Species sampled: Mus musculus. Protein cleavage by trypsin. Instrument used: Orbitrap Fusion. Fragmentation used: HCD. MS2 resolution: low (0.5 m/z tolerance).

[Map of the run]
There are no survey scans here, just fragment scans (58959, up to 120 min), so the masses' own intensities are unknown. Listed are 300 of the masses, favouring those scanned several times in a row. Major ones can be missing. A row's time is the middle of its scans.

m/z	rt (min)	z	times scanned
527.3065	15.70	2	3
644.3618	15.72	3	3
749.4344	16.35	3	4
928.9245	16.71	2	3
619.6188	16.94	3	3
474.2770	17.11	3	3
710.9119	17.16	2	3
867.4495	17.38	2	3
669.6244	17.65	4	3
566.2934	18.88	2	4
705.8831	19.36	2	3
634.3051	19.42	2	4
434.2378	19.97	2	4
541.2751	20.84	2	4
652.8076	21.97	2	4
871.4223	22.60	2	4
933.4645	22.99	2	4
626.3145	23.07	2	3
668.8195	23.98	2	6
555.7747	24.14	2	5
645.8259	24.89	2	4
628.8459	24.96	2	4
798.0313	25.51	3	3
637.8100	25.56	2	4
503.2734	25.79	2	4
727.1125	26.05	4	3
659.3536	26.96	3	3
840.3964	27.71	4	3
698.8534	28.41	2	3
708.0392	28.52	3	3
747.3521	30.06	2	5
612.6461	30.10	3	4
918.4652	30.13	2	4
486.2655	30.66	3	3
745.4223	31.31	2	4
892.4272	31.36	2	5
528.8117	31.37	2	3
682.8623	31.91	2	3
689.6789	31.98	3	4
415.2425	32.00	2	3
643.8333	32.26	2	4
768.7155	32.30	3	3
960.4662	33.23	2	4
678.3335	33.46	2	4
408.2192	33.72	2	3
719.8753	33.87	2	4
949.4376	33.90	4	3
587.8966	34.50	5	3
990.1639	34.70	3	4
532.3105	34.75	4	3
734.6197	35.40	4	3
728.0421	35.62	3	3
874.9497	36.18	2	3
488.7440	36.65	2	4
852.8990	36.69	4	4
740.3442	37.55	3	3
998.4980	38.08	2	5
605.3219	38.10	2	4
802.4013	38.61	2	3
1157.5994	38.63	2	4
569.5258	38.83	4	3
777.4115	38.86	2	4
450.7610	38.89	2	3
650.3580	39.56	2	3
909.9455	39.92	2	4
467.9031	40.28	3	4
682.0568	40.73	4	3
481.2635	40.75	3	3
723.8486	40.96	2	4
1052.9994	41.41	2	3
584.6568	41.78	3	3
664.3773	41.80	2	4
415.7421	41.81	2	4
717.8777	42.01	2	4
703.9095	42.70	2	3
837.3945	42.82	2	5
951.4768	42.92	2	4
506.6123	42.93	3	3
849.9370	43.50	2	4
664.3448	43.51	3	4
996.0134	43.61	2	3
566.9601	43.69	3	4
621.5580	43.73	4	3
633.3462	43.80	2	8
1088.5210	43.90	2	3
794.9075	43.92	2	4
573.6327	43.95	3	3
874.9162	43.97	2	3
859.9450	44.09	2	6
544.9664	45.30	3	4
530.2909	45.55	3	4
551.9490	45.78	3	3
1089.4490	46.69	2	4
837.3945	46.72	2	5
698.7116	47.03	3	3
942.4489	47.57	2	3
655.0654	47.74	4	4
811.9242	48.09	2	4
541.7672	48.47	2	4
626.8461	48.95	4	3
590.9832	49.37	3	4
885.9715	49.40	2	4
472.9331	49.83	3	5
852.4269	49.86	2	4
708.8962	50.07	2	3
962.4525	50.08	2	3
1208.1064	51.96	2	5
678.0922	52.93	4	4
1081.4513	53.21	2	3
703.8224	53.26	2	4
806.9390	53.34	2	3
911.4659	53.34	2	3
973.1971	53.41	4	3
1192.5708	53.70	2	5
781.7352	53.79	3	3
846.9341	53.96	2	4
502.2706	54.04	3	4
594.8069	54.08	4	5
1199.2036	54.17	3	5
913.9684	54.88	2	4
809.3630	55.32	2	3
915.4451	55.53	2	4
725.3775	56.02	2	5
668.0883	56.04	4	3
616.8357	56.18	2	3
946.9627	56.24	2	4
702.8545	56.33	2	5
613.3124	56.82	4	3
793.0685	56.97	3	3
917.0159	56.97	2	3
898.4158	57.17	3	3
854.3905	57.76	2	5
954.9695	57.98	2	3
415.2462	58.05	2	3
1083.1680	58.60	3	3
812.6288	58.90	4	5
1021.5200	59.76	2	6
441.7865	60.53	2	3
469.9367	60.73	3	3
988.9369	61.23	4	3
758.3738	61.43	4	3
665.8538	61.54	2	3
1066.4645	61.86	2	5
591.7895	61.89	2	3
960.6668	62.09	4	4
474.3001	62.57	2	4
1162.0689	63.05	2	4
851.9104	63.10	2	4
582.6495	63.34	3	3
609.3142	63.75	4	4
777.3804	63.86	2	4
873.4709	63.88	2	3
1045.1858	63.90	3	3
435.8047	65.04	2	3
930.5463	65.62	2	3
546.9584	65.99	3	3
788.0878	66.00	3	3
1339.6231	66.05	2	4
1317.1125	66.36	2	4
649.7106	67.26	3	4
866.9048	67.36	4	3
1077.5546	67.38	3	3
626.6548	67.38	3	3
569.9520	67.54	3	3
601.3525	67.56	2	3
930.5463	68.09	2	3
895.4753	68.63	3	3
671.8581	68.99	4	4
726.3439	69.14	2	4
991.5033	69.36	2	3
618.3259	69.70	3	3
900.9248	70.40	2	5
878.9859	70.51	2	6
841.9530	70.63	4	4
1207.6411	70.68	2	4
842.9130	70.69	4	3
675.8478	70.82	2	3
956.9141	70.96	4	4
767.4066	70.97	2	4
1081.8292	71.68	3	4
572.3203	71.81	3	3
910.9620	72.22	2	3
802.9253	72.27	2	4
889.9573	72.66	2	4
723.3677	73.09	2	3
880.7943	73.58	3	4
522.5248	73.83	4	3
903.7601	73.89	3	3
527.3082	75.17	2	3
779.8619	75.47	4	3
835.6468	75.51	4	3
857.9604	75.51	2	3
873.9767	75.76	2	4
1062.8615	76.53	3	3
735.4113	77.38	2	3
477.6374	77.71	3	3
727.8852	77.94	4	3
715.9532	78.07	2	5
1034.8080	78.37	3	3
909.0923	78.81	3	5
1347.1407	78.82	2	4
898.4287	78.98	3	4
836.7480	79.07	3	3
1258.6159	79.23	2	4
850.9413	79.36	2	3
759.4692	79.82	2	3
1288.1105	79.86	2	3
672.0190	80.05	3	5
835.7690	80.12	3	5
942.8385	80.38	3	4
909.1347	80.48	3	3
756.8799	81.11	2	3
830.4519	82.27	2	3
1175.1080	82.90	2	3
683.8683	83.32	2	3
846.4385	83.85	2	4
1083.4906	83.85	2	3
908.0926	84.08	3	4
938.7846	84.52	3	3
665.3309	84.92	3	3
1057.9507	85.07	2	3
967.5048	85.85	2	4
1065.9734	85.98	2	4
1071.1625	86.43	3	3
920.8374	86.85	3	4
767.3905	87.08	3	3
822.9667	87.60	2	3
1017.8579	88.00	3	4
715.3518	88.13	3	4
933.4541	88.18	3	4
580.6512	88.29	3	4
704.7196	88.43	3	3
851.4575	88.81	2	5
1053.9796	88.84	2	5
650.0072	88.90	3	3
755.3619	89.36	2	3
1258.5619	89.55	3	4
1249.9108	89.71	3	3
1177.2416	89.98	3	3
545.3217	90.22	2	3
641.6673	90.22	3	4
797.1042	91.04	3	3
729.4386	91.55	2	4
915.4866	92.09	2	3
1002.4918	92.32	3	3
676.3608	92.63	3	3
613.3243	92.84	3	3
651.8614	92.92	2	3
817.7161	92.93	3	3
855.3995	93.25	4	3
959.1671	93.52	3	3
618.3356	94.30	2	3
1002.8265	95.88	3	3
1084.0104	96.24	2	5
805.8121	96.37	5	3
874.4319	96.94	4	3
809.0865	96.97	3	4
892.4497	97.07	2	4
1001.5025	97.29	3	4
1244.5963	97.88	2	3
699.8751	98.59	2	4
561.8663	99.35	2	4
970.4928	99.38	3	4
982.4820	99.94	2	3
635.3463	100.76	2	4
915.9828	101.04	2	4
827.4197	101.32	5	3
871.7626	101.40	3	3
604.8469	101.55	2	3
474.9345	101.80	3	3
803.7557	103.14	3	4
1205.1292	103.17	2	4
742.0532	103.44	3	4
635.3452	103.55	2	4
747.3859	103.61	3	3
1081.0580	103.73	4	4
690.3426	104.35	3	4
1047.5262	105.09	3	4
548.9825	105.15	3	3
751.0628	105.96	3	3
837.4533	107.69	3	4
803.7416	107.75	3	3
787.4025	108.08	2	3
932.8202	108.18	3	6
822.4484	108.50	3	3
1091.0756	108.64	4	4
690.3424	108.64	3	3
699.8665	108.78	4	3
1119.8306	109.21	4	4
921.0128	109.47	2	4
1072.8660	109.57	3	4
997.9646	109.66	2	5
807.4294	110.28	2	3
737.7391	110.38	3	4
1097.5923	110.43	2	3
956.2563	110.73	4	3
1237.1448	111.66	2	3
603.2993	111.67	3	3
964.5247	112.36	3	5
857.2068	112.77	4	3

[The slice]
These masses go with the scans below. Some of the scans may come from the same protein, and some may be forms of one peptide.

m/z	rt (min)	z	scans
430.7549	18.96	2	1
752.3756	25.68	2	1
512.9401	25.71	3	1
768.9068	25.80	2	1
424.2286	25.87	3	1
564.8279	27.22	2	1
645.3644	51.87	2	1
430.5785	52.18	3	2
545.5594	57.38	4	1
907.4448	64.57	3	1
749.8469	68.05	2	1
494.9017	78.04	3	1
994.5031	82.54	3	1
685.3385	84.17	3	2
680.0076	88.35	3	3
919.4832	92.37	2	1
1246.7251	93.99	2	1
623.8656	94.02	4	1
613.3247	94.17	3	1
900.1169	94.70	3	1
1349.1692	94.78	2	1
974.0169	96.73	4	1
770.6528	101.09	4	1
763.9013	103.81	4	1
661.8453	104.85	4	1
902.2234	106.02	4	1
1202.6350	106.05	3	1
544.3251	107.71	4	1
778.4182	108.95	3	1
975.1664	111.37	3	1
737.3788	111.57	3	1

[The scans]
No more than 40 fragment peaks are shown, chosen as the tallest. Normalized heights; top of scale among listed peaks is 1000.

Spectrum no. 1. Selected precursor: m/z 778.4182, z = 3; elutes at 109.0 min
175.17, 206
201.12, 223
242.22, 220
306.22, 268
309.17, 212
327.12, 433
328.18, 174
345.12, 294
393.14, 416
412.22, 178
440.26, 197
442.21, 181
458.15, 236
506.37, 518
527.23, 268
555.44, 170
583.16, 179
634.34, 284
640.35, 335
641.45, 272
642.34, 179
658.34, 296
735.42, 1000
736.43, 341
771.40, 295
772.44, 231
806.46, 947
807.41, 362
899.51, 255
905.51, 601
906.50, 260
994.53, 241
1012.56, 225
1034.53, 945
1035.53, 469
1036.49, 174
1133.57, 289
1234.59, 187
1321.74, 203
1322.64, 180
Explained peaks: 175.17 y1 | 306.22 y2 | 327.12 b3-H2O | 345.12 b3 | 393.14 y3 | 440.26 b4-H2O | 458.15 b4 | 506.37 y4 | 527.23 b5-H2O | 634.34 y5 | 640.35 b6-H2O | 658.34 b6 | 735.42 y6 | 736.43 y6 isotope | 771.40 b7 | 806.46 y7 | 807.41 y7 isotope | 899.51 b8 | 905.51 y8 | 906.50 y8 isotope | 994.53 b9-H2O | 1012.56 b9 | 1034.53 y9 | 1035.53 y9 isotope | 1133.57 y10 | 1234.59 y11 | 1321.74 y12 | 1322.64 y12 isotope
Proposed peptides:
1. ESQISLLQLSTVEVATQLSMR	99%
From: Rap guanine nucleotide exchange factor 2 (Rapgef2, Q8CHG7)

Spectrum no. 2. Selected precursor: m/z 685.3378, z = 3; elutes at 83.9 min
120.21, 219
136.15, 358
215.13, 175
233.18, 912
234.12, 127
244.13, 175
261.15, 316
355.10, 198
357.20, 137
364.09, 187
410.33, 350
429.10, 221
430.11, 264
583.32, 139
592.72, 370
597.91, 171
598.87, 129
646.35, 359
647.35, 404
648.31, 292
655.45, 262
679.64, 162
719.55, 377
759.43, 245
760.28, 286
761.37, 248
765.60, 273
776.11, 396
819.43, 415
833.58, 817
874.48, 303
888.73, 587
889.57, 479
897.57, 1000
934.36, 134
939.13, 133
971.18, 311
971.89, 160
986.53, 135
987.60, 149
Explained peaks: 120.21 imm. F | 233.18 a2 | 261.15 b2 | 410.33 y7^2+ | 597.91 y10^2+ | 655.45 y11^2+ | 679.64 precursor-H2O^3+ | 719.55 y12^2+ | 776.11 y13^2+ | 819.43 y7 | 833.58 y14^2+ | 897.57 y15^2+ | 934.36 y8 | 971.18 y16^2+
Proposed peptides:
1. LFQDLQDLFDPSRNM[Oxidation]AK	99%
From: Rap guanine nucleotide exchange factor 2 (Rapgef2, Q8CHG7)

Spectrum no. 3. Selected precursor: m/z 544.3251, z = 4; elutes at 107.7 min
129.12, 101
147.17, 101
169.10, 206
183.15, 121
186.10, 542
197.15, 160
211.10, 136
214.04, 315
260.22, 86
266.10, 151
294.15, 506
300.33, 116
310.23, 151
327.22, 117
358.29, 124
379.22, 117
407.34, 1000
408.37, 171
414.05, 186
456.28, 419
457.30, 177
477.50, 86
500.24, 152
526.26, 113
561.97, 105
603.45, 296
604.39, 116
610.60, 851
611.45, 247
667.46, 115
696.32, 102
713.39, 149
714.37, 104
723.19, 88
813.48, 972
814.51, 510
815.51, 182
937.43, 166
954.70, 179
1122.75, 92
Explained peaks: 129.12 y1-H2O | 147.17 y1 | 186.10 a2 | 197.15 b2-NH3 | 214.04 b2 | 260.22 y2 | 300.33 b6^2+ | 310.23 b3-NH3 | 327.22 b3 | 407.34 y7^2+ | 414.05 b4 | 456.28 y4 | 457.30 y4 isotope | 526.26 b10^2+ | 561.97 y10^2+ | 603.45 y5 | 604.39 y5 isotope | 610.60 y11^2+ | 696.32 b7-NH3 | 713.39 b7 | 813.48 y7 | 814.51 y7 isotope | 937.43 b9-NH3 | 954.70 b9 | 1122.75 y10
Proposed peptides:
1. NVLSGQNLQPPVIPLFPVIK as its M+1 isotope	99%
From: Rap guanine nucleotide exchange factor 2 (Rapgef2, Q8CHG7)

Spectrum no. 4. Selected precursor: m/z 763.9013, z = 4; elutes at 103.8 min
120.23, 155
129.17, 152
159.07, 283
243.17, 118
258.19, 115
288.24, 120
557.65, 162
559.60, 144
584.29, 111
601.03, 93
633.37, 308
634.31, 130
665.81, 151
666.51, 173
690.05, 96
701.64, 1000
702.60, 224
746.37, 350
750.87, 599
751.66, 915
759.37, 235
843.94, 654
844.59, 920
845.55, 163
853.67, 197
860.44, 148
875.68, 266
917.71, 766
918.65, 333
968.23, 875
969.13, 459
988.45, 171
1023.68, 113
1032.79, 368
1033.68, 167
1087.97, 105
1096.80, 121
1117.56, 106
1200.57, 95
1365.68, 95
Explained peaks: 120.23 imm. F | 129.17 y1-H2O | 159.07 imm. W | 243.17 y2-NH3 | 258.19 b2-H2O | 559.60 b9^2+ | 633.37 b5 | 634.31 b5 isotope | 665.81 y11^2+ | 701.64 y12^2+ | 746.37 b6 | 750.87 y13^2+ | 759.37 precursor-H2O^4+ | 843.94 y14^2+ | 860.44 b7 | 917.71 y15^2+ | 968.23 y16^2+ | 988.45 b8 | 1023.68 y17-H2O^2+ | 1032.79 y17^2+ | 1096.80 y18^2+ | 1117.56 b9 | 1200.57 b10-H2O | 1365.68 b11
Proposed peptides:
1. KFEEVINQETFWVASEILRETNQLK as its M+1 isotope	90%
From: Rap guanine nucleotide exchange factor 2 (Rapgef2, Q8CHG7)

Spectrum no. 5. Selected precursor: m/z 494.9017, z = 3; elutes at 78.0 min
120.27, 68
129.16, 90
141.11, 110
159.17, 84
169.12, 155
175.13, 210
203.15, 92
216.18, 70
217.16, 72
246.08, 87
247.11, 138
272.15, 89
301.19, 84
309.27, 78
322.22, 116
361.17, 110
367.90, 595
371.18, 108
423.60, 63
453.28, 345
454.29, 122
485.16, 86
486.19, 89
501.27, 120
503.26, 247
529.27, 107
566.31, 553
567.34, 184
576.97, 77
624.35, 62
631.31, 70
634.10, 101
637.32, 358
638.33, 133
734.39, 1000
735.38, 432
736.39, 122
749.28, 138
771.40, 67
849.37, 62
Explained peaks: 120.27 imm. F | 175.13 y1 | 203.15 b2 | 272.15 b3-H2O | 322.22 y2 | 361.17 a4 | 367.90 y6^2+ | 371.18 b4-H2O | 423.60 b8^2+ | 453.28 y3 | 454.29 y3 isotope | 485.16 b5-H2O | 486.19 b5-NH3 | 503.26 b5 | 566.31 y4 | 567.34 y4 isotope | 637.32 y5 | 638.33 y5 isotope | 734.39 y6 | 735.38 y6 isotope | 749.28 b7 | 849.37 y7
Proposed peptides:
1. MASVNMDPALMFR	99%
From: Rap guanine nucleotide exchange factor 2 (Rapgef2, Q8CHG7)

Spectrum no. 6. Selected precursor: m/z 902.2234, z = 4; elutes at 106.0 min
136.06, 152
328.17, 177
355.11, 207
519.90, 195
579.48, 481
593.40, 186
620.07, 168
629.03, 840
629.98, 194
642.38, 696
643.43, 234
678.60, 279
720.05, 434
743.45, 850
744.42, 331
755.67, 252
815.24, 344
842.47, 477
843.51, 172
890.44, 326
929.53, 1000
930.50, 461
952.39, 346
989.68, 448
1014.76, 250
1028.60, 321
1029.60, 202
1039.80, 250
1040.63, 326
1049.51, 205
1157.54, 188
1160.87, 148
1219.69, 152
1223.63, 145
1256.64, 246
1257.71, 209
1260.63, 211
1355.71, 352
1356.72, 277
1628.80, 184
Explained peaks: 136.06 imm. Y | 328.17 b3 | 519.90 b9^2+ | 579.48 y11^2+ | 593.40 b10^2+ | 620.07 b11-H2O^2+ | 629.03 b11^2+ | 642.38 y6 | 643.43 y6 isotope | 678.60 b12^2+ | 743.45 y7 | 744.42 y7 isotope | 815.24 b15^2+ | 842.47 y8 | 843.51 y8 isotope | 929.53 y9 | 930.50 y9 isotope | 989.68 y18^2+ | 1028.60 y10 | 1029.60 y10 isotope | 1039.80 y19^2+ | 1157.54 y11 | 1256.64 b11 | 1257.71 b11 isotope | 1260.63 y12 | 1355.71 b12 | 1628.80 b15
Proposed peptides:
1. EVVIQAIREFAVTATPEQYSLCEVSVTPEGVIK	90%
From: Rap guanine nucleotide exchange factor 2 (Rapgef2, Q8CHG7)

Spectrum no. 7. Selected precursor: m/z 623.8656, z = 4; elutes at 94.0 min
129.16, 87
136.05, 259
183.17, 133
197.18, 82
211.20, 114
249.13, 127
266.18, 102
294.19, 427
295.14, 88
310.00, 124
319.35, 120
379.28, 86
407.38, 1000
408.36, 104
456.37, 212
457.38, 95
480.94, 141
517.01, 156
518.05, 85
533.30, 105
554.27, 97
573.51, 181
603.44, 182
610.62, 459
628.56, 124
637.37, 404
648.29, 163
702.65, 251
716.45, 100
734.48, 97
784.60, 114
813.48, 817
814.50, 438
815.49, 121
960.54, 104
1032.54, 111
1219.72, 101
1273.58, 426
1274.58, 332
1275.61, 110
Explained peaks: 129.16 y1-H2O | 136.05 imm. Y | 407.38 y7^2+ | 456.37 y4 | 517.01 b9^2+ | 533.30 b4 | 573.51 b10^2+ | 603.44 y5 | 610.62 y11^2+ | 628.56 b11-H2O^2+ | 637.37 b11^2+ | 716.45 y6 | 734.48 b13^2+ | 813.48 y7 | 814.50 y7 isotope | 1032.54 b9 | 1219.72 y11 | 1273.58 b11 | 1274.58 b11 isotope
Proposed peptides:
1. YRNVLSGQNLQPPVIPLFPVIK	90%
From: Rap guanine nucleotide exchange factor 2 (Rapgef2, Q8CHG7)

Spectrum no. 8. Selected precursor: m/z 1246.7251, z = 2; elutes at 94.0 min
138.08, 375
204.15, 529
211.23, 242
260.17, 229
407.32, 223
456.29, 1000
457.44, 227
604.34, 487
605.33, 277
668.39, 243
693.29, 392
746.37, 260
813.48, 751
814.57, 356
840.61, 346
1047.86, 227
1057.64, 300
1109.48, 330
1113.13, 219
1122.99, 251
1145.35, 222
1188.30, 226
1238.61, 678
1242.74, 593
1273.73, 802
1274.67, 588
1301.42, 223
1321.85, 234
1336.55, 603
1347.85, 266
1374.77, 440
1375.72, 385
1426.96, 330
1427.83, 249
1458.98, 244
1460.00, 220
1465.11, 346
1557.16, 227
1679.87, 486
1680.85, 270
The same neutral mass as scan 7, in a different charge state and at about the same time. The peaks in common include scan 7's b11, y4 and y7.
Explained peaks: 260.17 y2 | 456.29 y4 | 457.44 y4 isotope | 813.48 y7 | 814.57 y7 isotope | 840.61 b15^2+ | 1238.61 precursor-NH3^2+ | 1273.73 b11 | 1274.67 b11 isotope | 1347.85 y12 | 1679.87 b15 | 1680.85 b15 isotope
Proposed peptides:
1. YRNVLSGQNLQPPVIPLFPVIK	90%
From: Rap guanine nucleotide exchange factor 2 (Rapgef2, Q8CHG7)

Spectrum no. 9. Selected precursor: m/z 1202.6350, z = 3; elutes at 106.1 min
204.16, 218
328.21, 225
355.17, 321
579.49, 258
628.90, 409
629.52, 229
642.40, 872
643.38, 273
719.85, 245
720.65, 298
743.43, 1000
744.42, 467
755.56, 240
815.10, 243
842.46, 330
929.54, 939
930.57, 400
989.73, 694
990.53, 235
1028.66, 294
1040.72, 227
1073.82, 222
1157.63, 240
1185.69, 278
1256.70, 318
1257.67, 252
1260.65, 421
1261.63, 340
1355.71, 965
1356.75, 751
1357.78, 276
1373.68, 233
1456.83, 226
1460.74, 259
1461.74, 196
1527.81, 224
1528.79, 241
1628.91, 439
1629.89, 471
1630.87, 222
Same neutral mass as scan 6, in a different charge state and at about the same time. Recurring here: that scan's y7, y8, y9, y10, y11, y11^2+, y12 and y18^2+.
Explained peaks: 328.21 b3 | 579.49 y11^2+ | 628.90 b11^2+ | 642.40 y6 | 643.38 y6 isotope | 743.43 y7 | 744.42 y7 isotope | 755.56 b14-H2O^2+ | 815.10 b15^2+ | 842.46 y8 | 929.54 y9 | 930.57 y9 isotope | 989.73 y18^2+ | 1028.66 y10 | 1073.82 b19^2+ | 1157.63 y11 | 1185.69 b10 | 1256.70 b11 | 1257.67 b11 isotope | 1260.65 y12 | 1261.63 y12 isotope | 1355.71 b12 | 1356.75 b12 isotope | 1373.68 y13 | 1456.83 b13 | 1460.74 y14 | 1461.74 y14 isotope | 1527.81 b14 | 1528.79 b14 isotope | 1628.91 b15 | 1629.89 b15 isotope
Proposed peptides:
1. EVVIQAIREFAVTATPEQYSLCEVSVTPEGVIK	98%
From: Rap guanine nucleotide exchange factor 2 (Rapgef2, Q8CHG7)

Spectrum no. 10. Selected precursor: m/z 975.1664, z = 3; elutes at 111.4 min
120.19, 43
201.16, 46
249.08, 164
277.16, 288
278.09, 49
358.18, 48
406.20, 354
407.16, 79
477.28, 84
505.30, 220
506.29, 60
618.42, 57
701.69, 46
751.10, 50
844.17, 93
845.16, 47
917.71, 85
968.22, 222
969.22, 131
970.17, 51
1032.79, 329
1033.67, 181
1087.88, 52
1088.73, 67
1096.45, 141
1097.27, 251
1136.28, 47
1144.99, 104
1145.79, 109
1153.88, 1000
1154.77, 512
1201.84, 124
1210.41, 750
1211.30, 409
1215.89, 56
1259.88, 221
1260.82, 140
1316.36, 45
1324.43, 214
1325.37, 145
Explained peaks: 249.08 a2 | 277.16 b2 | 406.20 b3 | 407.16 b3 isotope | 477.28 a4 | 505.30 b4 | 506.29 b4 isotope | 618.42 b5 | 701.69 y12^2+ | 751.10 y13^2+ | 844.17 y14^2+ | 917.71 y15^2+ | 968.22 y16^2+ | 1032.79 y17^2+ | 1096.45 b18^2+ or y18^2+ | 1144.99 y19-H2O^2+ or y19-NH3^2+ | 1153.88 y19^2+ | 1210.41 y20^2+ | 1259.88 y21^2+ or b21-H2O^2+ | 1324.43 y22^2+
Proposed peptides:
1. FEEVINQETFWVASEILRETNQLK	99%
From: Rap guanine nucleotide exchange factor 2 (Rapgef2, Q8CHG7)

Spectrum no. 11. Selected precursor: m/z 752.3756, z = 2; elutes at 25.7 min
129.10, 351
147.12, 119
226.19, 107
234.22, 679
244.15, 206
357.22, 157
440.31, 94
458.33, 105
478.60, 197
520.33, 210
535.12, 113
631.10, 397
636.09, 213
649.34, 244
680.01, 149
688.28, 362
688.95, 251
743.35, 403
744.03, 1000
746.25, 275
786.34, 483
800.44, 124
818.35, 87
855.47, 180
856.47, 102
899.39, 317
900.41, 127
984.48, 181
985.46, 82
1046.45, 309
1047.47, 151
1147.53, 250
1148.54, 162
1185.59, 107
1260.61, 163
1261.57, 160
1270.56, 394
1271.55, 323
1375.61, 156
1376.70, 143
Explained peaks: 129.10 y1-H2O | 147.12 y1 | 226.19 b2-H2O | 234.22 y2 | 244.15 b2 | 357.22 b3 | 440.31 b4-H2O | 458.33 b4 | 520.33 y5 | 631.10 y11^2+ | 636.09 b11^2+ | 649.34 y6 | 688.28 y12^2+ | 743.35 precursor-H2O^2+ | 786.34 y7 | 855.47 b7 | 856.47 b7 isotope | 899.39 y8 | 900.41 y8 isotope | 984.48 b8 | 985.46 b8 isotope | 1046.45 y9 | 1047.47 y9 isotope | 1147.53 y10 | 1148.54 y10 isotope | 1260.61 y11 | 1261.57 y11 isotope | 1270.56 b11 | 1271.55 b11 isotope | 1375.61 y12 | 1376.70 y12 isotope
Proposed peptides:
1. KDLTFLHEGNDSK	99%
From: Rap guanine nucleotide exchange factor 2 (Rapgef2, Q8CHG7)

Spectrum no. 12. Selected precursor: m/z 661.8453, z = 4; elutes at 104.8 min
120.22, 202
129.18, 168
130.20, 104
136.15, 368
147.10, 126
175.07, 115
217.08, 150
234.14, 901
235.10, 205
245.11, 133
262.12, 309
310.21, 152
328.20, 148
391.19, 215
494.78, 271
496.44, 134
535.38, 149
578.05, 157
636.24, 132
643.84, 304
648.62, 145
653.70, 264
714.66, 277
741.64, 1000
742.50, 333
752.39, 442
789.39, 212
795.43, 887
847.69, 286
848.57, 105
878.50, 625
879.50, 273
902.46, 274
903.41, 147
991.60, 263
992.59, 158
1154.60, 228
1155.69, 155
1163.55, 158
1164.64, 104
Explained peaks: 120.22 imm. F | 129.18 y1-H2O | 136.15 imm. Y | 147.10 y1 | 234.14 a2 | 245.11 b2-NH3 | 262.12 b2 | 391.19 b3 | 494.78 y12^3+ | 496.44 y8^2+ | 535.38 y4 | 578.05 y9^2+ | 714.66 y17^3+ | 741.64 y12^2+ | 752.39 y18^3+ | 789.39 b6-H2O | 795.43 y19^3+ | 878.50 y7 | 879.50 y7 isotope | 991.60 y8 | 992.59 y8 isotope | 1154.60 y9 | 1155.69 y9 isotope | 1163.55 b9 | 1164.64 b9 isotope
Proposed peptides:
1. NFELFRNIEPTEYIDDLFKLK	99%
From: Rap guanine nucleotide exchange factor 2 (Rapgef2, Q8CHG7)

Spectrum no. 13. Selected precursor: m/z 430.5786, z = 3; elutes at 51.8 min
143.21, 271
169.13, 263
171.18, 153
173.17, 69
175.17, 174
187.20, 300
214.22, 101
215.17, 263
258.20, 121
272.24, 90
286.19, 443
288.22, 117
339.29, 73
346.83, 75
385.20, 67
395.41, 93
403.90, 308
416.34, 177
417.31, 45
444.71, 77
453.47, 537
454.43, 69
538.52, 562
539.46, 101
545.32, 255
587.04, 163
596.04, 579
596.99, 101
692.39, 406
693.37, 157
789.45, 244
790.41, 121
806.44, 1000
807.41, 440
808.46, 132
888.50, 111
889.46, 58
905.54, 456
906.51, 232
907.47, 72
Explained peaks: 175.17 y1 | 187.20 a2 | 215.17 b2 | 272.24 b3 | 288.22 y2 | 346.83 y5^2+ | 385.20 b4 | 403.90 y6^2+ | 416.34 y3 | 417.31 y3 isotope | 453.47 y7^2+ | 538.52 y9^2+ | 545.32 y4 | 587.04 y10-H2O^2+ | 596.04 y10^2+ | 692.39 y5 | 693.37 y5 isotope | 789.45 y6-NH3 | 790.41 y6-NH3 isotope | 806.44 y6 | 807.41 y6 isotope | 888.50 y7-NH3 | 889.46 y7-NH3 isotope | 905.54 y7 | 906.51 y7 isotope
Proposed peptides:
1. VDGLVNFEKLR	99%
From: Rap guanine nucleotide exchange factor 2 (Rapgef2, Q8CHG7)

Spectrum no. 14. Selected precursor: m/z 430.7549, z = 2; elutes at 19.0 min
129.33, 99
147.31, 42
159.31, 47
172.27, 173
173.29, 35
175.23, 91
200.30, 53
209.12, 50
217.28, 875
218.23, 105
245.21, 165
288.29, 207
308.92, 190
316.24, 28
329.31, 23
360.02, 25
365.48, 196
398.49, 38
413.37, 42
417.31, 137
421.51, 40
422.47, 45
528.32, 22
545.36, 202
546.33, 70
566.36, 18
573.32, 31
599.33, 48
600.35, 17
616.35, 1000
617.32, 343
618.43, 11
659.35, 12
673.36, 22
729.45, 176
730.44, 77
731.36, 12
Explained peaks: 175.23 y1 | 217.28 a2 | 245.21 b2 | 288.29 y2 | 308.92 y5^2+ | 316.24 b3 | 365.48 y6^2+ | 417.31 y3 | 528.32 y4-NH3 | 545.36 y4 | 546.33 y4 isotope | 573.32 b5 | 599.33 y5-NH3 | 600.35 y5-NH3 isotope | 616.35 y5 | 617.32 y5 isotope | 729.45 y6 | 730.44 y6 isotope
Proposed peptides:
1. MIAKEIR	99%
From: Rap guanine nucleotide exchange factor 2 (Rapgef2, Q8CHG7)

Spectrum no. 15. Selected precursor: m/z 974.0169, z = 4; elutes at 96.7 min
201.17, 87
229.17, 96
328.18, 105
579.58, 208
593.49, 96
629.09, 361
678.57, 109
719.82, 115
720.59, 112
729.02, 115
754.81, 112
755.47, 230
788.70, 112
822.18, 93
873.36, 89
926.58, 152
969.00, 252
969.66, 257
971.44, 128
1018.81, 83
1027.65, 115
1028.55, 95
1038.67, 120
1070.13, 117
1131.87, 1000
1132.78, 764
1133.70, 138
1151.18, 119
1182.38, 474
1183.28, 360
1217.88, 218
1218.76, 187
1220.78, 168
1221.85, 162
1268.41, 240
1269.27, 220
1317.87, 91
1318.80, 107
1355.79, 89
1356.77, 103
Explained peaks: 201.17 a2 | 229.17 b2 | 328.18 b3 | 593.49 b10^2+ | 629.09 b11^2+ | 678.57 b12^2+ | 729.02 b13^2+ | 754.81 y20^3+ | 788.70 y21^3+ | 926.58 y8 | 969.00 precursor-H2O^4+ | 1018.81 y18^2+ | 1027.65 y9 | 1028.55 y9 isotope | 1038.67 b9 | 1131.87 y20^2+ | 1182.38 y21^2+ | 1217.88 y22^2+ | 1268.41 y23^2+ | 1317.87 y24^2+ | 1355.79 b12
Proposed peptides:
1. EVVIQAIREFAVTATPEQYSLCEVSVTPEGVIKQR as its M+3 isotope	90%
From: Rap guanine nucleotide exchange factor 2 (Rapgef2, Q8CHG7)

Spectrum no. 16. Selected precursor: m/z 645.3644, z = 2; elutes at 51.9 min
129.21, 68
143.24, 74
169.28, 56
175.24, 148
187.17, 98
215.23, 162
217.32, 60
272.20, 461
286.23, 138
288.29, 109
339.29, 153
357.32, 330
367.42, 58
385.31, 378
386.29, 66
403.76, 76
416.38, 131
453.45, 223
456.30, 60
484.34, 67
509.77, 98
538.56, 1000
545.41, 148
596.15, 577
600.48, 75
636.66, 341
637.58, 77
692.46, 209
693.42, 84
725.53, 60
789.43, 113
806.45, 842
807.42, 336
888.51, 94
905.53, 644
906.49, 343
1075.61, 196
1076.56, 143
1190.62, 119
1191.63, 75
The same neutral mass as scan 13, at another charge and at about the same time. Shared peaks include that scan's y4, y5, y6, y6^2+, y7, y7^2+, y9^2+ and y10^2+.
Explained peaks: 175.24 y1 | 187.17 a2 | 215.23 b2 | 272.20 b3 | 288.29 y2 | 357.32 a4 | 367.42 b4-H2O | 385.31 b4 | 386.29 b4 isotope | 403.76 y6^2+ | 416.38 y3 | 453.45 y7^2+ | 456.30 a5 | 484.34 b5 | 509.77 y8^2+ | 538.56 y9^2+ | 545.41 y4 | 596.15 y10^2+ | 636.66 precursor-H2O^2+ | 692.46 y5 | 693.42 y5 isotope | 789.43 y6-NH3 | 806.45 y6 | 807.42 y6 isotope | 888.51 y7-NH3 | 905.53 y7 | 906.49 y7 isotope | 1075.61 y9 | 1076.56 y9 isotope | 1190.62 y10 | 1191.63 y10 isotope
Proposed peptides:
1. VDGLVNFEKLR	99%
From: Rap guanine nucleotide exchange factor 2 (Rapgef2, Q8CHG7)

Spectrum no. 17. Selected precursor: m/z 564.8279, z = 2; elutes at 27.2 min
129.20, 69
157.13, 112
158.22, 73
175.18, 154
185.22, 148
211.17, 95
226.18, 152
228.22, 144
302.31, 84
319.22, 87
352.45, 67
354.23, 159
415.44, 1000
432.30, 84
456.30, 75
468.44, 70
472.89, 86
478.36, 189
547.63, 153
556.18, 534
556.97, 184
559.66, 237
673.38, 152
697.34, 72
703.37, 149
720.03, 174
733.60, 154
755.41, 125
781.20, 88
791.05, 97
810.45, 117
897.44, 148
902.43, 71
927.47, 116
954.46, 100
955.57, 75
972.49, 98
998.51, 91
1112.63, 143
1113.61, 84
Explained peaks: 157.13 a2 or y1-H2O | 175.18 y1 | 185.22 b2 | 319.22 y3 | 415.44 y7^2+ | 432.30 y4 | 456.30 b4 | 472.89 y8^2+ | 556.18 precursor-H2O^2+ | 673.38 y6 | 697.34 b6 | 810.45 b7 | 897.44 b8 | 927.47 y8-NH3 | 954.46 b9 | 955.57 b9 isotope | 998.51 y9-NH3
Proposed peptides:
1. LADRIQLSGR	99%
From: Rap guanine nucleotide exchange factor 2 (Rapgef2, Q8CHG7)

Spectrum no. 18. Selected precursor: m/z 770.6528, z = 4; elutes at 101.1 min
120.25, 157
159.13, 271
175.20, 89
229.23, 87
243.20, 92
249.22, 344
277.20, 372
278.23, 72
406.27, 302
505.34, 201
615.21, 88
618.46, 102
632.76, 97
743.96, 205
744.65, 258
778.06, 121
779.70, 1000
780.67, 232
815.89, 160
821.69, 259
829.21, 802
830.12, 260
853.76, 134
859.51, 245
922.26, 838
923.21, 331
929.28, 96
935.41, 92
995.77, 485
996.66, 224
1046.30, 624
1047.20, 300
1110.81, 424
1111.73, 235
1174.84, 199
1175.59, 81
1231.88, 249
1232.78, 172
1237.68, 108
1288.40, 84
Compared with scan 10, the neutral mass is about 156.10 Da heavier. Shared peaks include scan 10's b2, b3, b4 and b5. Moved by the same mass, divided by the ion's charge: that scan's y12^2+ to 779.70 (y13^2+ here), y13^2+ to 829.21 (y14^2+ here), y14^2+ to 922.26 (y15^2+ here), y15^2+ to 995.77 (y16^2+ here), y16^2+ to 1046.30 (y17^2+ here).
Explained peaks: 120.25 imm. F | 159.13 imm. W | 175.20 y1 | 249.22 a2 | 277.20 b2 | 406.27 b3 | 505.34 b4 | 615.21 y15^3+ | 618.46 b5 | 743.96 y12^2+ | 779.70 y13^2+ | 821.69 y20^3+ | 829.21 y14^2+ | 859.51 y21^3+ | 922.26 y15^2+ | 935.41 y23^3+ | 995.77 y16^2+ | 1046.30 y17^2+ | 1110.81 y18^2+ | 1174.84 y19^2+ | 1231.88 y20^2+ | 1237.68 b10 | 1288.40 y21^2+
Proposed peptides:
1. FEEVINQETFWVASEILRETNQLKR	99%
From: Rap guanine nucleotide exchange factor 2 (Rapgef2, Q8CHG7)

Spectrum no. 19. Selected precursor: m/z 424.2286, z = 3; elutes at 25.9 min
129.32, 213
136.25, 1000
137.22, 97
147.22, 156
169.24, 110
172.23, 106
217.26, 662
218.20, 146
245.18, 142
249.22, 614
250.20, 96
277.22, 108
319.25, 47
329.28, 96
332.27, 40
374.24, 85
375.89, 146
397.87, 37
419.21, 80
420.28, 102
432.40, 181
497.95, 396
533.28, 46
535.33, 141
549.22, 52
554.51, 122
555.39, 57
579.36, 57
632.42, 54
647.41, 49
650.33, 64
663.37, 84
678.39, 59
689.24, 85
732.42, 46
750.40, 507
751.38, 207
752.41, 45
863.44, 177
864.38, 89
Explained peaks: 136.25 imm. Y | 147.22 y1 | 218.20 y2 | 249.22 a2 | 277.22 b2 | 319.25 y3 | 375.89 y7^2+ | 420.28 y4 | 432.40 y8^2+ | 497.95 y9^2+ | 535.33 y5 | 554.51 y10^2+ | 663.37 y6 | 732.42 y7-H2O | 750.40 y7 | 751.38 y7 isotope | 863.44 y8 | 864.38 y8 isotope
Proposed peptides:
1. YIMISKDTTAK	99%
From: Rap guanine nucleotide exchange factor 2 (Rapgef2, Q8CHG7)

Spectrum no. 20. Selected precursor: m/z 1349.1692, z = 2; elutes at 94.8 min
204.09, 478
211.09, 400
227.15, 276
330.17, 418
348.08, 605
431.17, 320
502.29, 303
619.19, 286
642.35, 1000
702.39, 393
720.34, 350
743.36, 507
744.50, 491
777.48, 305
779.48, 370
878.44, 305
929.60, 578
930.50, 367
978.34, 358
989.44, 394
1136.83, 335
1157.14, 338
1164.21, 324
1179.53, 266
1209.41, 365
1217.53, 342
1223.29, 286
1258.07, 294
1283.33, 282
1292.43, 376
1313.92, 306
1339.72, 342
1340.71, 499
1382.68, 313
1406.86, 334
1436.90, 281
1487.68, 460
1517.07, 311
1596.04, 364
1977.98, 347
Relative to scan 6, this peptide measures about 908.54 Da lighter. Shared peaks include that scan's y6, y7, y9 and y18^2+. Shifted by that mass: scan 6's b11 to 348.08 (b3 here), b15 to 720.34 (b7 here).
Explained peaks: 330.17 b3-H2O | 348.08 b3 | 619.19 b6 | 642.35 y6 | 702.39 b7-H2O | 720.34 b7 | 743.36 y7 | 929.60 y9 | 930.50 y9 isotope | 989.44 y18^2+ | 1977.98 y18
Proposed peptides:
1. EFAVTATPEQYSLCEVSVTPEGVIK	90%
From: Rap guanine nucleotide exchange factor 2 (Rapgef2, Q8CHG7)

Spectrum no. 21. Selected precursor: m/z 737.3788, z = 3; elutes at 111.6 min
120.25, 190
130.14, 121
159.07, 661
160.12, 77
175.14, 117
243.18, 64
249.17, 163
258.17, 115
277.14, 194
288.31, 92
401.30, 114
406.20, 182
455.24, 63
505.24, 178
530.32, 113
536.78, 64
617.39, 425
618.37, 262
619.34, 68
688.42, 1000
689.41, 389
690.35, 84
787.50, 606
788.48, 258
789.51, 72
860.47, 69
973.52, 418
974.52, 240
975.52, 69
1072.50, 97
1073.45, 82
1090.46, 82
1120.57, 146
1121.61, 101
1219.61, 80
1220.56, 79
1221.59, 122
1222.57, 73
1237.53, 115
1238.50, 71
Relative to scan 10, this peptide measures about 713.36 Da lighter. The peaks in common include scan 10's b2, b3 and b4.
Explained peaks: 159.07 imm. W | 175.14 y1 | 249.17 a2 | 277.14 b2 | 288.31 y2 | 401.30 y3 | 406.20 b3 | 505.24 b4 | 530.32 y4 | 536.78 b9-H2O^2+ | 617.39 y5 | 688.42 y6 | 689.41 y6 isotope | 787.50 y7 | 788.48 y7 isotope | 860.47 b7 | 973.52 y8 | 974.52 y8 isotope | 1072.50 b9-H2O | 1073.45 b9-H2O isotope | 1090.46 b9 | 1120.57 y9 | 1121.61 y9 isotope | 1219.61 b10-H2O | 1221.59 y10 | 1222.57 y10 isotope | 1237.53 b10 | 1238.50 b10 isotope
Proposed peptides:
1. FEEVINQETFWVASEILR	99%
From: Rap guanine nucleotide exchange factor 2 (Rapgef2, Q8CHG7)

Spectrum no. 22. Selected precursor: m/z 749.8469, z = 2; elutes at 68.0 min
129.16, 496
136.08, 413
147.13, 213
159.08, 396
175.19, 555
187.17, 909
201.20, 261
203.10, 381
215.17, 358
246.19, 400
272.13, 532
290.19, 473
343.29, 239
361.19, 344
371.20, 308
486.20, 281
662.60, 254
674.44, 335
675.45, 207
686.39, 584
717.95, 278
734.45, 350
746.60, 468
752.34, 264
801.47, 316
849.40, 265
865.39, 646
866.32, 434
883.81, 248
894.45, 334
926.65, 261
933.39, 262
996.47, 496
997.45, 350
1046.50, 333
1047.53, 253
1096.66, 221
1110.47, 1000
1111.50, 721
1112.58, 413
Compared with scan 5, the neutral mass is about 16.00 Da heavier. The peaks in common include that scan's b2, y1, y6 and y7.
Explained peaks: 175.19 y1 | 203.10 b2 | 272.13 b3-H2O | 290.19 b3 | 361.19 a4 | 371.20 b4-H2O | 486.20 b5-NH3 | 734.45 y6 | 849.40 y7 | 933.39 b9 | 996.47 y8 | 997.45 y8 isotope | 1046.50 b10 | 1047.53 b10 isotope | 1110.47 y9 | 1111.50 y9 isotope
Proposed peptides:
1. MASVNM[Oxidation]DPALMFR	70%
2. MASVNMDPALM[Oxidation]FR	25%
Positional isomers that this scan does not fully resolve.
From: Rap guanine nucleotide exchange factor 2 (Rapgef2, Q8CHG7)

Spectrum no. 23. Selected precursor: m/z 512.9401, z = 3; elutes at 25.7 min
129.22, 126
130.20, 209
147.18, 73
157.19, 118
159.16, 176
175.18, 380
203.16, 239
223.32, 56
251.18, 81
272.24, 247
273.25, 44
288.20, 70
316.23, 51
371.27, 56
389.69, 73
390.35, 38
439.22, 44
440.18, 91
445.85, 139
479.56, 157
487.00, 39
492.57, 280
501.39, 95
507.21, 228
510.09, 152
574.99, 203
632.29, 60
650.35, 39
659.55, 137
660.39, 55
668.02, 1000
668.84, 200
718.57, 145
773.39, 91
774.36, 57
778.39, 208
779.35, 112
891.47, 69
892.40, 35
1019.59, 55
Explained peaks: 129.22 y1-H2O | 130.20 y1-NH3 | 147.18 y1 | 159.16 imm. W | 175.18 a2 | 203.16 b2 | 389.69 y6^2+ | 439.22 y3 | 445.85 y10^3+ | 479.56 y11^3+ | 507.21 precursor-H2O^3+ | 510.09 y8^2+ | 574.99 y9^2+ | 668.02 y10^2+ | 718.57 y11^2+ | 778.39 y6 | 779.35 y6 isotope | 891.47 y7 | 892.40 y7 isotope | 1019.59 y8
Proposed peptides:
1. TTWEKLPNKYEK	99%
From: Rap guanine nucleotide exchange factor 2 (Rapgef2, Q8CHG7)

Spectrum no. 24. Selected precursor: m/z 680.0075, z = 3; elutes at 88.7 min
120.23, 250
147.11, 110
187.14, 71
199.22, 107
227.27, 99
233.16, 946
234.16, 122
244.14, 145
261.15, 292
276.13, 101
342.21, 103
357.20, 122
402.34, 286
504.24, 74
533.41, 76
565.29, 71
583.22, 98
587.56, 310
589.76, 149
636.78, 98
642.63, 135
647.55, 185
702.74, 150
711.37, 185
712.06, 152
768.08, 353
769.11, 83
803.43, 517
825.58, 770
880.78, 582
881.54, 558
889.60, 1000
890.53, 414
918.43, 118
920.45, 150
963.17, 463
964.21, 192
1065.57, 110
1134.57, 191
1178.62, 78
Relative to scan 2, the neutral mass is about 15.99 Da lighter. Recurring here: that scan's b2. Shifted by that mass, divided by the ion's charge: that scan's y7 to 803.43, y7^2+ to 402.34, y8 to 918.43, y10^2+ to 589.76, y11^2+ to 647.55.
Explained peaks: 120.23 imm. F | 147.11 y1 | 233.16 a2 | 261.15 b2 | 402.34 y7^2+ | 504.24 b4 | 533.41 y9^2+ | 589.76 y10^2+ | 642.63 y16^3+ | 647.55 y11^2+ | 711.37 y12^2+ | 768.08 y13^2+ | 803.43 y7 | 825.58 y14^2+ | 889.60 y15^2+ | 918.43 y8 | 963.17 y16^2+ | 1065.57 y9 | 1178.62 y10
Proposed peptides:
1. LFQDLQDLFDPSRNMAK	99%
From: Rap guanine nucleotide exchange factor 2 (Rapgef2, Q8CHG7)

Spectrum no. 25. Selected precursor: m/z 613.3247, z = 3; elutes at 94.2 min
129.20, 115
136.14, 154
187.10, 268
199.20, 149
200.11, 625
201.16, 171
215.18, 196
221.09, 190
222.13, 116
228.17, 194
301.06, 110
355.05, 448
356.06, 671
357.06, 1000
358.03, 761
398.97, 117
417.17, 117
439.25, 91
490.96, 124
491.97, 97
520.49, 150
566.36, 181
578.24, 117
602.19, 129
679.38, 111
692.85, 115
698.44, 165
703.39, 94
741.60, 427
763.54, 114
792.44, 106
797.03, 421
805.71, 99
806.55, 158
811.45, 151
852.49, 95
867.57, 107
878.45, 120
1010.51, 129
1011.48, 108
Relative to scan 12, the neutral mass is about 806.40 Da lighter. Recurring here: scan 12's y7, y9^2+ and y12^2+. Moved by the same mass: that scan's b9 to 357.06 (b3 here).
Explained peaks: 136.14 imm. Y | 200.11 a2 | 228.17 b2 | 357.06 b3 | 578.24 y9^2+ | 692.85 y11^2+ | 741.60 y12^2+ | 763.54 y6 | 797.03 y13-H2O^2+ | 805.71 y13^2+ | 878.45 y7
Proposed peptides:
1. NIEPTEYIDDLFKLK	90%
From: Rap guanine nucleotide exchange factor 2 (Rapgef2, Q8CHG7)

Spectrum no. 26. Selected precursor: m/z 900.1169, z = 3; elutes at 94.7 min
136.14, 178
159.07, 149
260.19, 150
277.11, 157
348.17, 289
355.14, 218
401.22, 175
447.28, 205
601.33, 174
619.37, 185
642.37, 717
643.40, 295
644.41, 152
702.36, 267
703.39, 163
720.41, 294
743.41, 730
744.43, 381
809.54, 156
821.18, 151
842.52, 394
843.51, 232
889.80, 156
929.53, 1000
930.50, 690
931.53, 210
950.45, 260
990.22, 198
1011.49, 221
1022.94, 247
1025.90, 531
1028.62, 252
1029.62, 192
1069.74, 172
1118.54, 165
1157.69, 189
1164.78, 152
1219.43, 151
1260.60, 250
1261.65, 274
Explained peaks: 136.14 imm. Y | 260.19 y2 | 277.11 b2 | 348.17 b3 | 447.28 b4 | 601.33 b6-H2O | 619.37 b6 | 642.37 y6 | 643.40 y6 isotope | 702.36 b7-H2O | 720.41 b7 | 743.41 y7 | 744.43 y7 isotope | 842.52 y8 | 843.51 y8 isotope | 929.53 y9 | 930.50 y9 isotope | 1028.62 y10 | 1029.62 y10 isotope | 1157.69 y11 | 1260.60 y12
Proposed peptides:
1. EFAVTATPEQYSLCEVSVTPEGVIK as its M+1 isotope	99%
From: Rap guanine nucleotide exchange factor 2 (Rapgef2, Q8CHG7)

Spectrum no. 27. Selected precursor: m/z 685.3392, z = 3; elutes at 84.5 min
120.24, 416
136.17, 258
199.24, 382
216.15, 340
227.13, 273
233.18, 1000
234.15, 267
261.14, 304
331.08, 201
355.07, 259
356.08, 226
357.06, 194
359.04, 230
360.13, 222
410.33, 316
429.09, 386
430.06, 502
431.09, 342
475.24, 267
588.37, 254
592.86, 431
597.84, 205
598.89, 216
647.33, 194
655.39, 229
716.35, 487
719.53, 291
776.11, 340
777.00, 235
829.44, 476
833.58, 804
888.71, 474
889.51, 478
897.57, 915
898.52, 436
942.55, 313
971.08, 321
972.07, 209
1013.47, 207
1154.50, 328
Same precursor as scan 2. Recurring here: scan 2's y7^2+, y10^2+, y11^2+, y12^2+, y13^2+, y14^2+, y15^2+ and y16^2+.
Explained peaks: 120.24 imm. F | 233.18 a2 | 261.14 b2 | 410.33 y7^2+ | 597.84 y10^2+ | 598.89 y15^3+ | 655.39 y11^2+ | 719.53 y12^2+ | 776.11 y13^2+ | 833.58 y14^2+ | 897.57 y15^2+ | 971.08 y16^2+
Proposed peptides:
1. LFQDLQDLFDPSRNM[Oxidation]AK	99%
From: Rap guanine nucleotide exchange factor 2 (Rapgef2, Q8CHG7)

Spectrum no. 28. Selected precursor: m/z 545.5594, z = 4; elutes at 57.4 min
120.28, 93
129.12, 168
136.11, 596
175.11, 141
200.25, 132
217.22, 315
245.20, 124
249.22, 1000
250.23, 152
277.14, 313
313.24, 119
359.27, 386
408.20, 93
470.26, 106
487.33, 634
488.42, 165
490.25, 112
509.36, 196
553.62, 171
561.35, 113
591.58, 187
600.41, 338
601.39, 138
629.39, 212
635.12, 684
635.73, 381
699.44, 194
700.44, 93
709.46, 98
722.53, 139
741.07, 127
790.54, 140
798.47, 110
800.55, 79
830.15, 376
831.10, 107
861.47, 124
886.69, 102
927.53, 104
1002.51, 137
Against scan 19, the neutral mass is about 908.54 Da heavier. Shared peaks include scan 19's b2. Shifted by that mass, divided by the ion's charge: scan 19's y7^2+ to 830.15 (y15^2+ here), y8^2+ to 886.69 (y16^2+ here).
Explained peaks: 136.11 imm. Y | 175.11 y1 | 249.22 a2 | 277.14 b2 | 359.27 y3 | 408.20 b3 | 470.26 y4-NH3 | 487.33 y4 | 488.42 y4 isotope | 591.58 y16^3+ | 600.41 y5 | 601.39 y5 isotope | 635.12 y17^3+ | 699.44 y6 | 700.44 y6 isotope | 722.53 y13^2+ | 741.07 b13^2+ | 790.54 b14^2+ | 798.47 y7 | 830.15 y15^2+ | 886.69 y16^2+ | 927.53 y8
Proposed peptides:
1. YIMISKDTTAKEVVIQAIR	99%
From: Rap guanine nucleotide exchange factor 2 (Rapgef2, Q8CHG7)

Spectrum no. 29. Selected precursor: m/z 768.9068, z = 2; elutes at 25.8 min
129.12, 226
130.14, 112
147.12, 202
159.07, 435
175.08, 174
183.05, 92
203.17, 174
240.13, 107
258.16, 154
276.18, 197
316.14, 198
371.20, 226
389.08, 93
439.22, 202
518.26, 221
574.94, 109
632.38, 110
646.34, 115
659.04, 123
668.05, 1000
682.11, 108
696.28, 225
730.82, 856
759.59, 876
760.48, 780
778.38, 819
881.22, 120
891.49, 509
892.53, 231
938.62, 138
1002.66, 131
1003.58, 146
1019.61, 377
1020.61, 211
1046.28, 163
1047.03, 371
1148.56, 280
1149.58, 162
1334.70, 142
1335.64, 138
Same neutral mass as scan 23, at another charge and at about the same time. Shared peaks include that scan's b2, y1, y3, y6, y7, y8, y9^2+ and y10^2+.
Explained peaks: 129.12 y1-H2O | 147.12 y1 | 159.07 imm. W | 175.08 a2 | 203.17 b2 | 258.16 y2-H2O | 276.18 y2 | 371.20 b3-H2O | 389.08 b3 | 439.22 y3 | 518.26 b4 | 574.94 y9^2+ | 646.34 b5 | 659.04 y10-H2O^2+ | 668.05 y10^2+ | 778.38 y6 | 891.49 y7 | 892.53 y7 isotope | 1002.66 y8-NH3 | 1019.61 y8 | 1020.61 y8 isotope | 1148.56 y9 | 1149.58 y9 isotope | 1334.70 y10 | 1335.64 y10 isotope
Proposed peptides:
1. TTWEKLPNKYEK	99%
From: Rap guanine nucleotide exchange factor 2 (Rapgef2, Q8CHG7)

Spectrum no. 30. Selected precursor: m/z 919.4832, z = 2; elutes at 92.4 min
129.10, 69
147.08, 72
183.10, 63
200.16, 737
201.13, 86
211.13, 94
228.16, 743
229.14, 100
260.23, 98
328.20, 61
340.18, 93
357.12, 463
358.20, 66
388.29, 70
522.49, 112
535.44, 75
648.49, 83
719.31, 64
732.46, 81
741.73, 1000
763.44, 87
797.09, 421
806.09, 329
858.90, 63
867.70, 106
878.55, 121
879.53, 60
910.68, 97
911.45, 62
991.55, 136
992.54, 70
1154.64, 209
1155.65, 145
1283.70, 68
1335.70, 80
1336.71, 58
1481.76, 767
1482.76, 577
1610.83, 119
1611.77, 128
The same neutral mass as scan 25, at another charge, but 2 min earlier. The peaks in common include scan 25's b2, b3, y6, y7, y12^2+ and y13^2+.
Explained peaks: 129.10 y1-H2O | 147.08 y1 | 200.16 a2 | 211.13 b2-NH3 | 228.16 b2 | 260.23 y2 | 340.18 b3-NH3 | 357.12 b3 | 358.20 b3 isotope | 388.29 y3 | 535.44 y4 | 648.49 y5 | 732.46 y12-H2O^2+ | 741.73 y12^2+ | 763.44 y6 | 797.09 y13-H2O^2+ | 806.09 y13^2+ | 878.55 y7 | 879.53 y7 isotope | 910.68 precursor-H2O^2+ | 991.55 y8 | 992.54 y8 isotope | 1154.64 y9 | 1155.65 y9 isotope | 1283.70 y10 | 1481.76 y12 | 1482.76 y12 isotope | 1610.83 y13 | 1611.77 y13 isotope
Proposed peptides:
1. NIEPTEYIDDLFKLK	99%
From: Rap guanine nucleotide exchange factor 2 (Rapgef2, Q8CHG7)

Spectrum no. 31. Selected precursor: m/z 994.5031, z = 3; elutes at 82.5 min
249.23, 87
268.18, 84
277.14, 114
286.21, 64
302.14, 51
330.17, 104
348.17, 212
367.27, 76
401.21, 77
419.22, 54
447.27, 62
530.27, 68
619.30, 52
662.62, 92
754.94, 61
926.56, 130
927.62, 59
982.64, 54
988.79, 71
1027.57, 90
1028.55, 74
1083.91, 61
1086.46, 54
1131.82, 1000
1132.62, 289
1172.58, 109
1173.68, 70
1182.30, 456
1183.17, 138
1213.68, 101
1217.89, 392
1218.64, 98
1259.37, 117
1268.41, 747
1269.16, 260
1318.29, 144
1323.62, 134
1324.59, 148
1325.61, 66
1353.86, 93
Against scan 20, the neutral mass is about 284.16 Da heavier. Shared peaks include that scan's b3 and b6. Moved by the same mass, divided by the ion's charge: that scan's y6 to 926.56 (y8 here), y7 to 1027.57 (y9 here), y9 to 1213.68 (y11 here), y18^2+ to 1131.82 (y20^2+ here).
Explained peaks: 249.23 a2 | 277.14 b2 | 286.21 y2-NH3 | 330.17 b3-H2O | 348.17 b3 | 419.22 a4 | 447.27 b4 | 530.27 b5-H2O | 619.30 b6 | 754.94 y20^3+ | 926.56 y8 | 927.62 y8 isotope | 988.79 precursor-H2O^3+ | 1027.57 y9 | 1131.82 y20^2+ | 1182.30 y21^2+ | 1213.68 y11 | 1217.89 y22^2+ | 1259.37 y23-H2O^2+ | 1268.41 y23^2+ | 1324.59 b12 | 1325.61 b12 isotope
Proposed peptides:
1. EFAVTATPEQYSLCEVSVTPEGVIKQR	90%
From: Rap guanine nucleotide exchange factor 2 (Rapgef2, Q8CHG7)

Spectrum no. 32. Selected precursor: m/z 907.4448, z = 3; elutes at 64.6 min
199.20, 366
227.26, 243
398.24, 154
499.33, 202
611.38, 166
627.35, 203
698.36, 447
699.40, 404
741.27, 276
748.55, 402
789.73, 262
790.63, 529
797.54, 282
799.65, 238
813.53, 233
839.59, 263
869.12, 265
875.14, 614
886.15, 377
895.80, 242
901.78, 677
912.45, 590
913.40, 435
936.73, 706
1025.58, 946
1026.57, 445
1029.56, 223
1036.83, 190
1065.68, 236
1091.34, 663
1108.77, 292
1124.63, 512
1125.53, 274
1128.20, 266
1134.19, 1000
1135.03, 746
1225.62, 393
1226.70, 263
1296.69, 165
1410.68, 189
Explained peaks: 398.24 y4 | 499.33 y5 or b9-H3PO4^2+ | 611.38 b11-H2O^2+ | 627.35 y6 | 698.36 y7 | 741.27 y15^2+ | 748.55 b14^2+ | 797.54 y8 | 799.65 b16-H3PO4^2+ | 813.53 y17^2+ | 839.59 b16-H2O^2+ or y25-H2O^3+ | 875.14 precursor-H3PO4^3+ | 901.78 precursor-H2O^3+ | 912.45 y9 | 913.40 y9 isotope | 1025.58 y10 | 1026.57 y10 isotope | 1124.63 y11 | 1125.53 y11 isotope | 1225.62 y12 | 1226.70 y12 isotope | 1296.69 y13 | 1410.68 y14
Proposed peptides:
1. WRSLGS[Phospho]LSQGSANATVLDVAQTGGHK	35%
2. WRS[Phospho]LGSLSQGSANATVLDVAQTGGHK	25%
3. WRSLGSLS[Phospho]QGSANATVLDVAQTGGHK	20%
4. WRSLGSLSQGS[Phospho]ANATVLDVAQTGGHK	5%
Positional isomers that this scan does not fully resolve.
From: Rap guanine nucleotide exchange factor 2 (Rapgef2, Q8CHG7)

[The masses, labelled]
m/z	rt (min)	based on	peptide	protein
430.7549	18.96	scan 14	MIAKEIR	Rapgef2
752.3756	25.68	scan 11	KDLTFLHEGNDSK	Rapgef2
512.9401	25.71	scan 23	TTWEKLPNKYEK	Rapgef2
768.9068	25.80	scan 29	TTWEKLPNKYEK	Rapgef2
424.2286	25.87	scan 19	YIMISKDTTAK	Rapgef2
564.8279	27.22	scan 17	LADRIQLSGR	Rapgef2
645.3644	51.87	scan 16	VDGLVNFEKLR	Rapgef2
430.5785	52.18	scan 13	VDGLVNFEKLR	Rapgef2
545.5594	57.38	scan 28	YIMISKDTTAKEVVIQAIR	Rapgef2
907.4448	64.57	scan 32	WRSLGS[Phospho]LSQGSANATVLDVAQTGGHK (site uncertain)	Rapgef2
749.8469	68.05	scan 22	MASVNM[Oxidation]DPALMFR (site uncertain)	Rapgef2
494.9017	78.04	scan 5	MASVNMDPALMFR	Rapgef2
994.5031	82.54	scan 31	EFAVTATPEQYSLCEVSVTPEGVIKQR	Rapgef2
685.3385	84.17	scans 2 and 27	LFQDLQDLFDPSRNM[Oxidation]AK	Rapgef2
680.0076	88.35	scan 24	LFQDLQDLFDPSRNMAK	Rapgef2
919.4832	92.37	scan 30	NIEPTEYIDDLFKLK	Rapgef2
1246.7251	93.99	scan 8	YRNVLSGQNLQPPVIPLFPVIK	Rapgef2
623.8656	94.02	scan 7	YRNVLSGQNLQPPVIPLFPVIK	Rapgef2
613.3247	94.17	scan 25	NIEPTEYIDDLFKLK	Rapgef2
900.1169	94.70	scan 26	EFAVTATPEQYSLCEVSVTPEGVIK as its M+1 isotope	Rapgef2
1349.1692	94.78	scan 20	EFAVTATPEQYSLCEVSVTPEGVIK	Rapgef2
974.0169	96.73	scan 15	EVVIQAIREFAVTATPEQYSLCEVSVTPEGVIKQR as its M+3 isotope	Rapgef2
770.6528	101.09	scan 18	FEEVINQETFWVASEILRETNQLKR	Rapgef2
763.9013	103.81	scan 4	KFEEVINQETFWVASEILRETNQLK as its M+1 isotope	Rapgef2
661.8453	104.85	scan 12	NFELFRNIEPTEYIDDLFKLK	Rapgef2
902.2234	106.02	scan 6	EVVIQAIREFAVTATPEQYSLCEVSVTPEGVIK	Rapgef2
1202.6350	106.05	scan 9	EVVIQAIREFAVTATPEQYSLCEVSVTPEGVIK	Rapgef2
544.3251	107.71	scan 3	NVLSGQNLQPPVIPLFPVIK as its M+1 isotope	Rapgef2
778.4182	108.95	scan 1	ESQISLLQLSTVEVATQLSMR	Rapgef2
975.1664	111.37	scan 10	FEEVINQETFWVASEILRETNQLK	Rapgef2
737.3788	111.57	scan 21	FEEVINQETFWVASEILR	Rapgef2

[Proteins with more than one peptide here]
- Scans 1, 2, 3, 4, 5, 6, 7, 8, 9, 10, 11, 12, 13, 14, 15, 16, 17, 18, 19, 20, 21, 22, 23, 24, 25, 26, 27, 28, 29, 30, 31 and 32: 23 peptides of Rap guanine nucleotide exchange factor 2 (Rapgef2, Q8CHG7). These scans cover residues 621-666, 675-684, 708-749, 759-784, 824-905, 910-922 and 928-953 of its 1496 residues.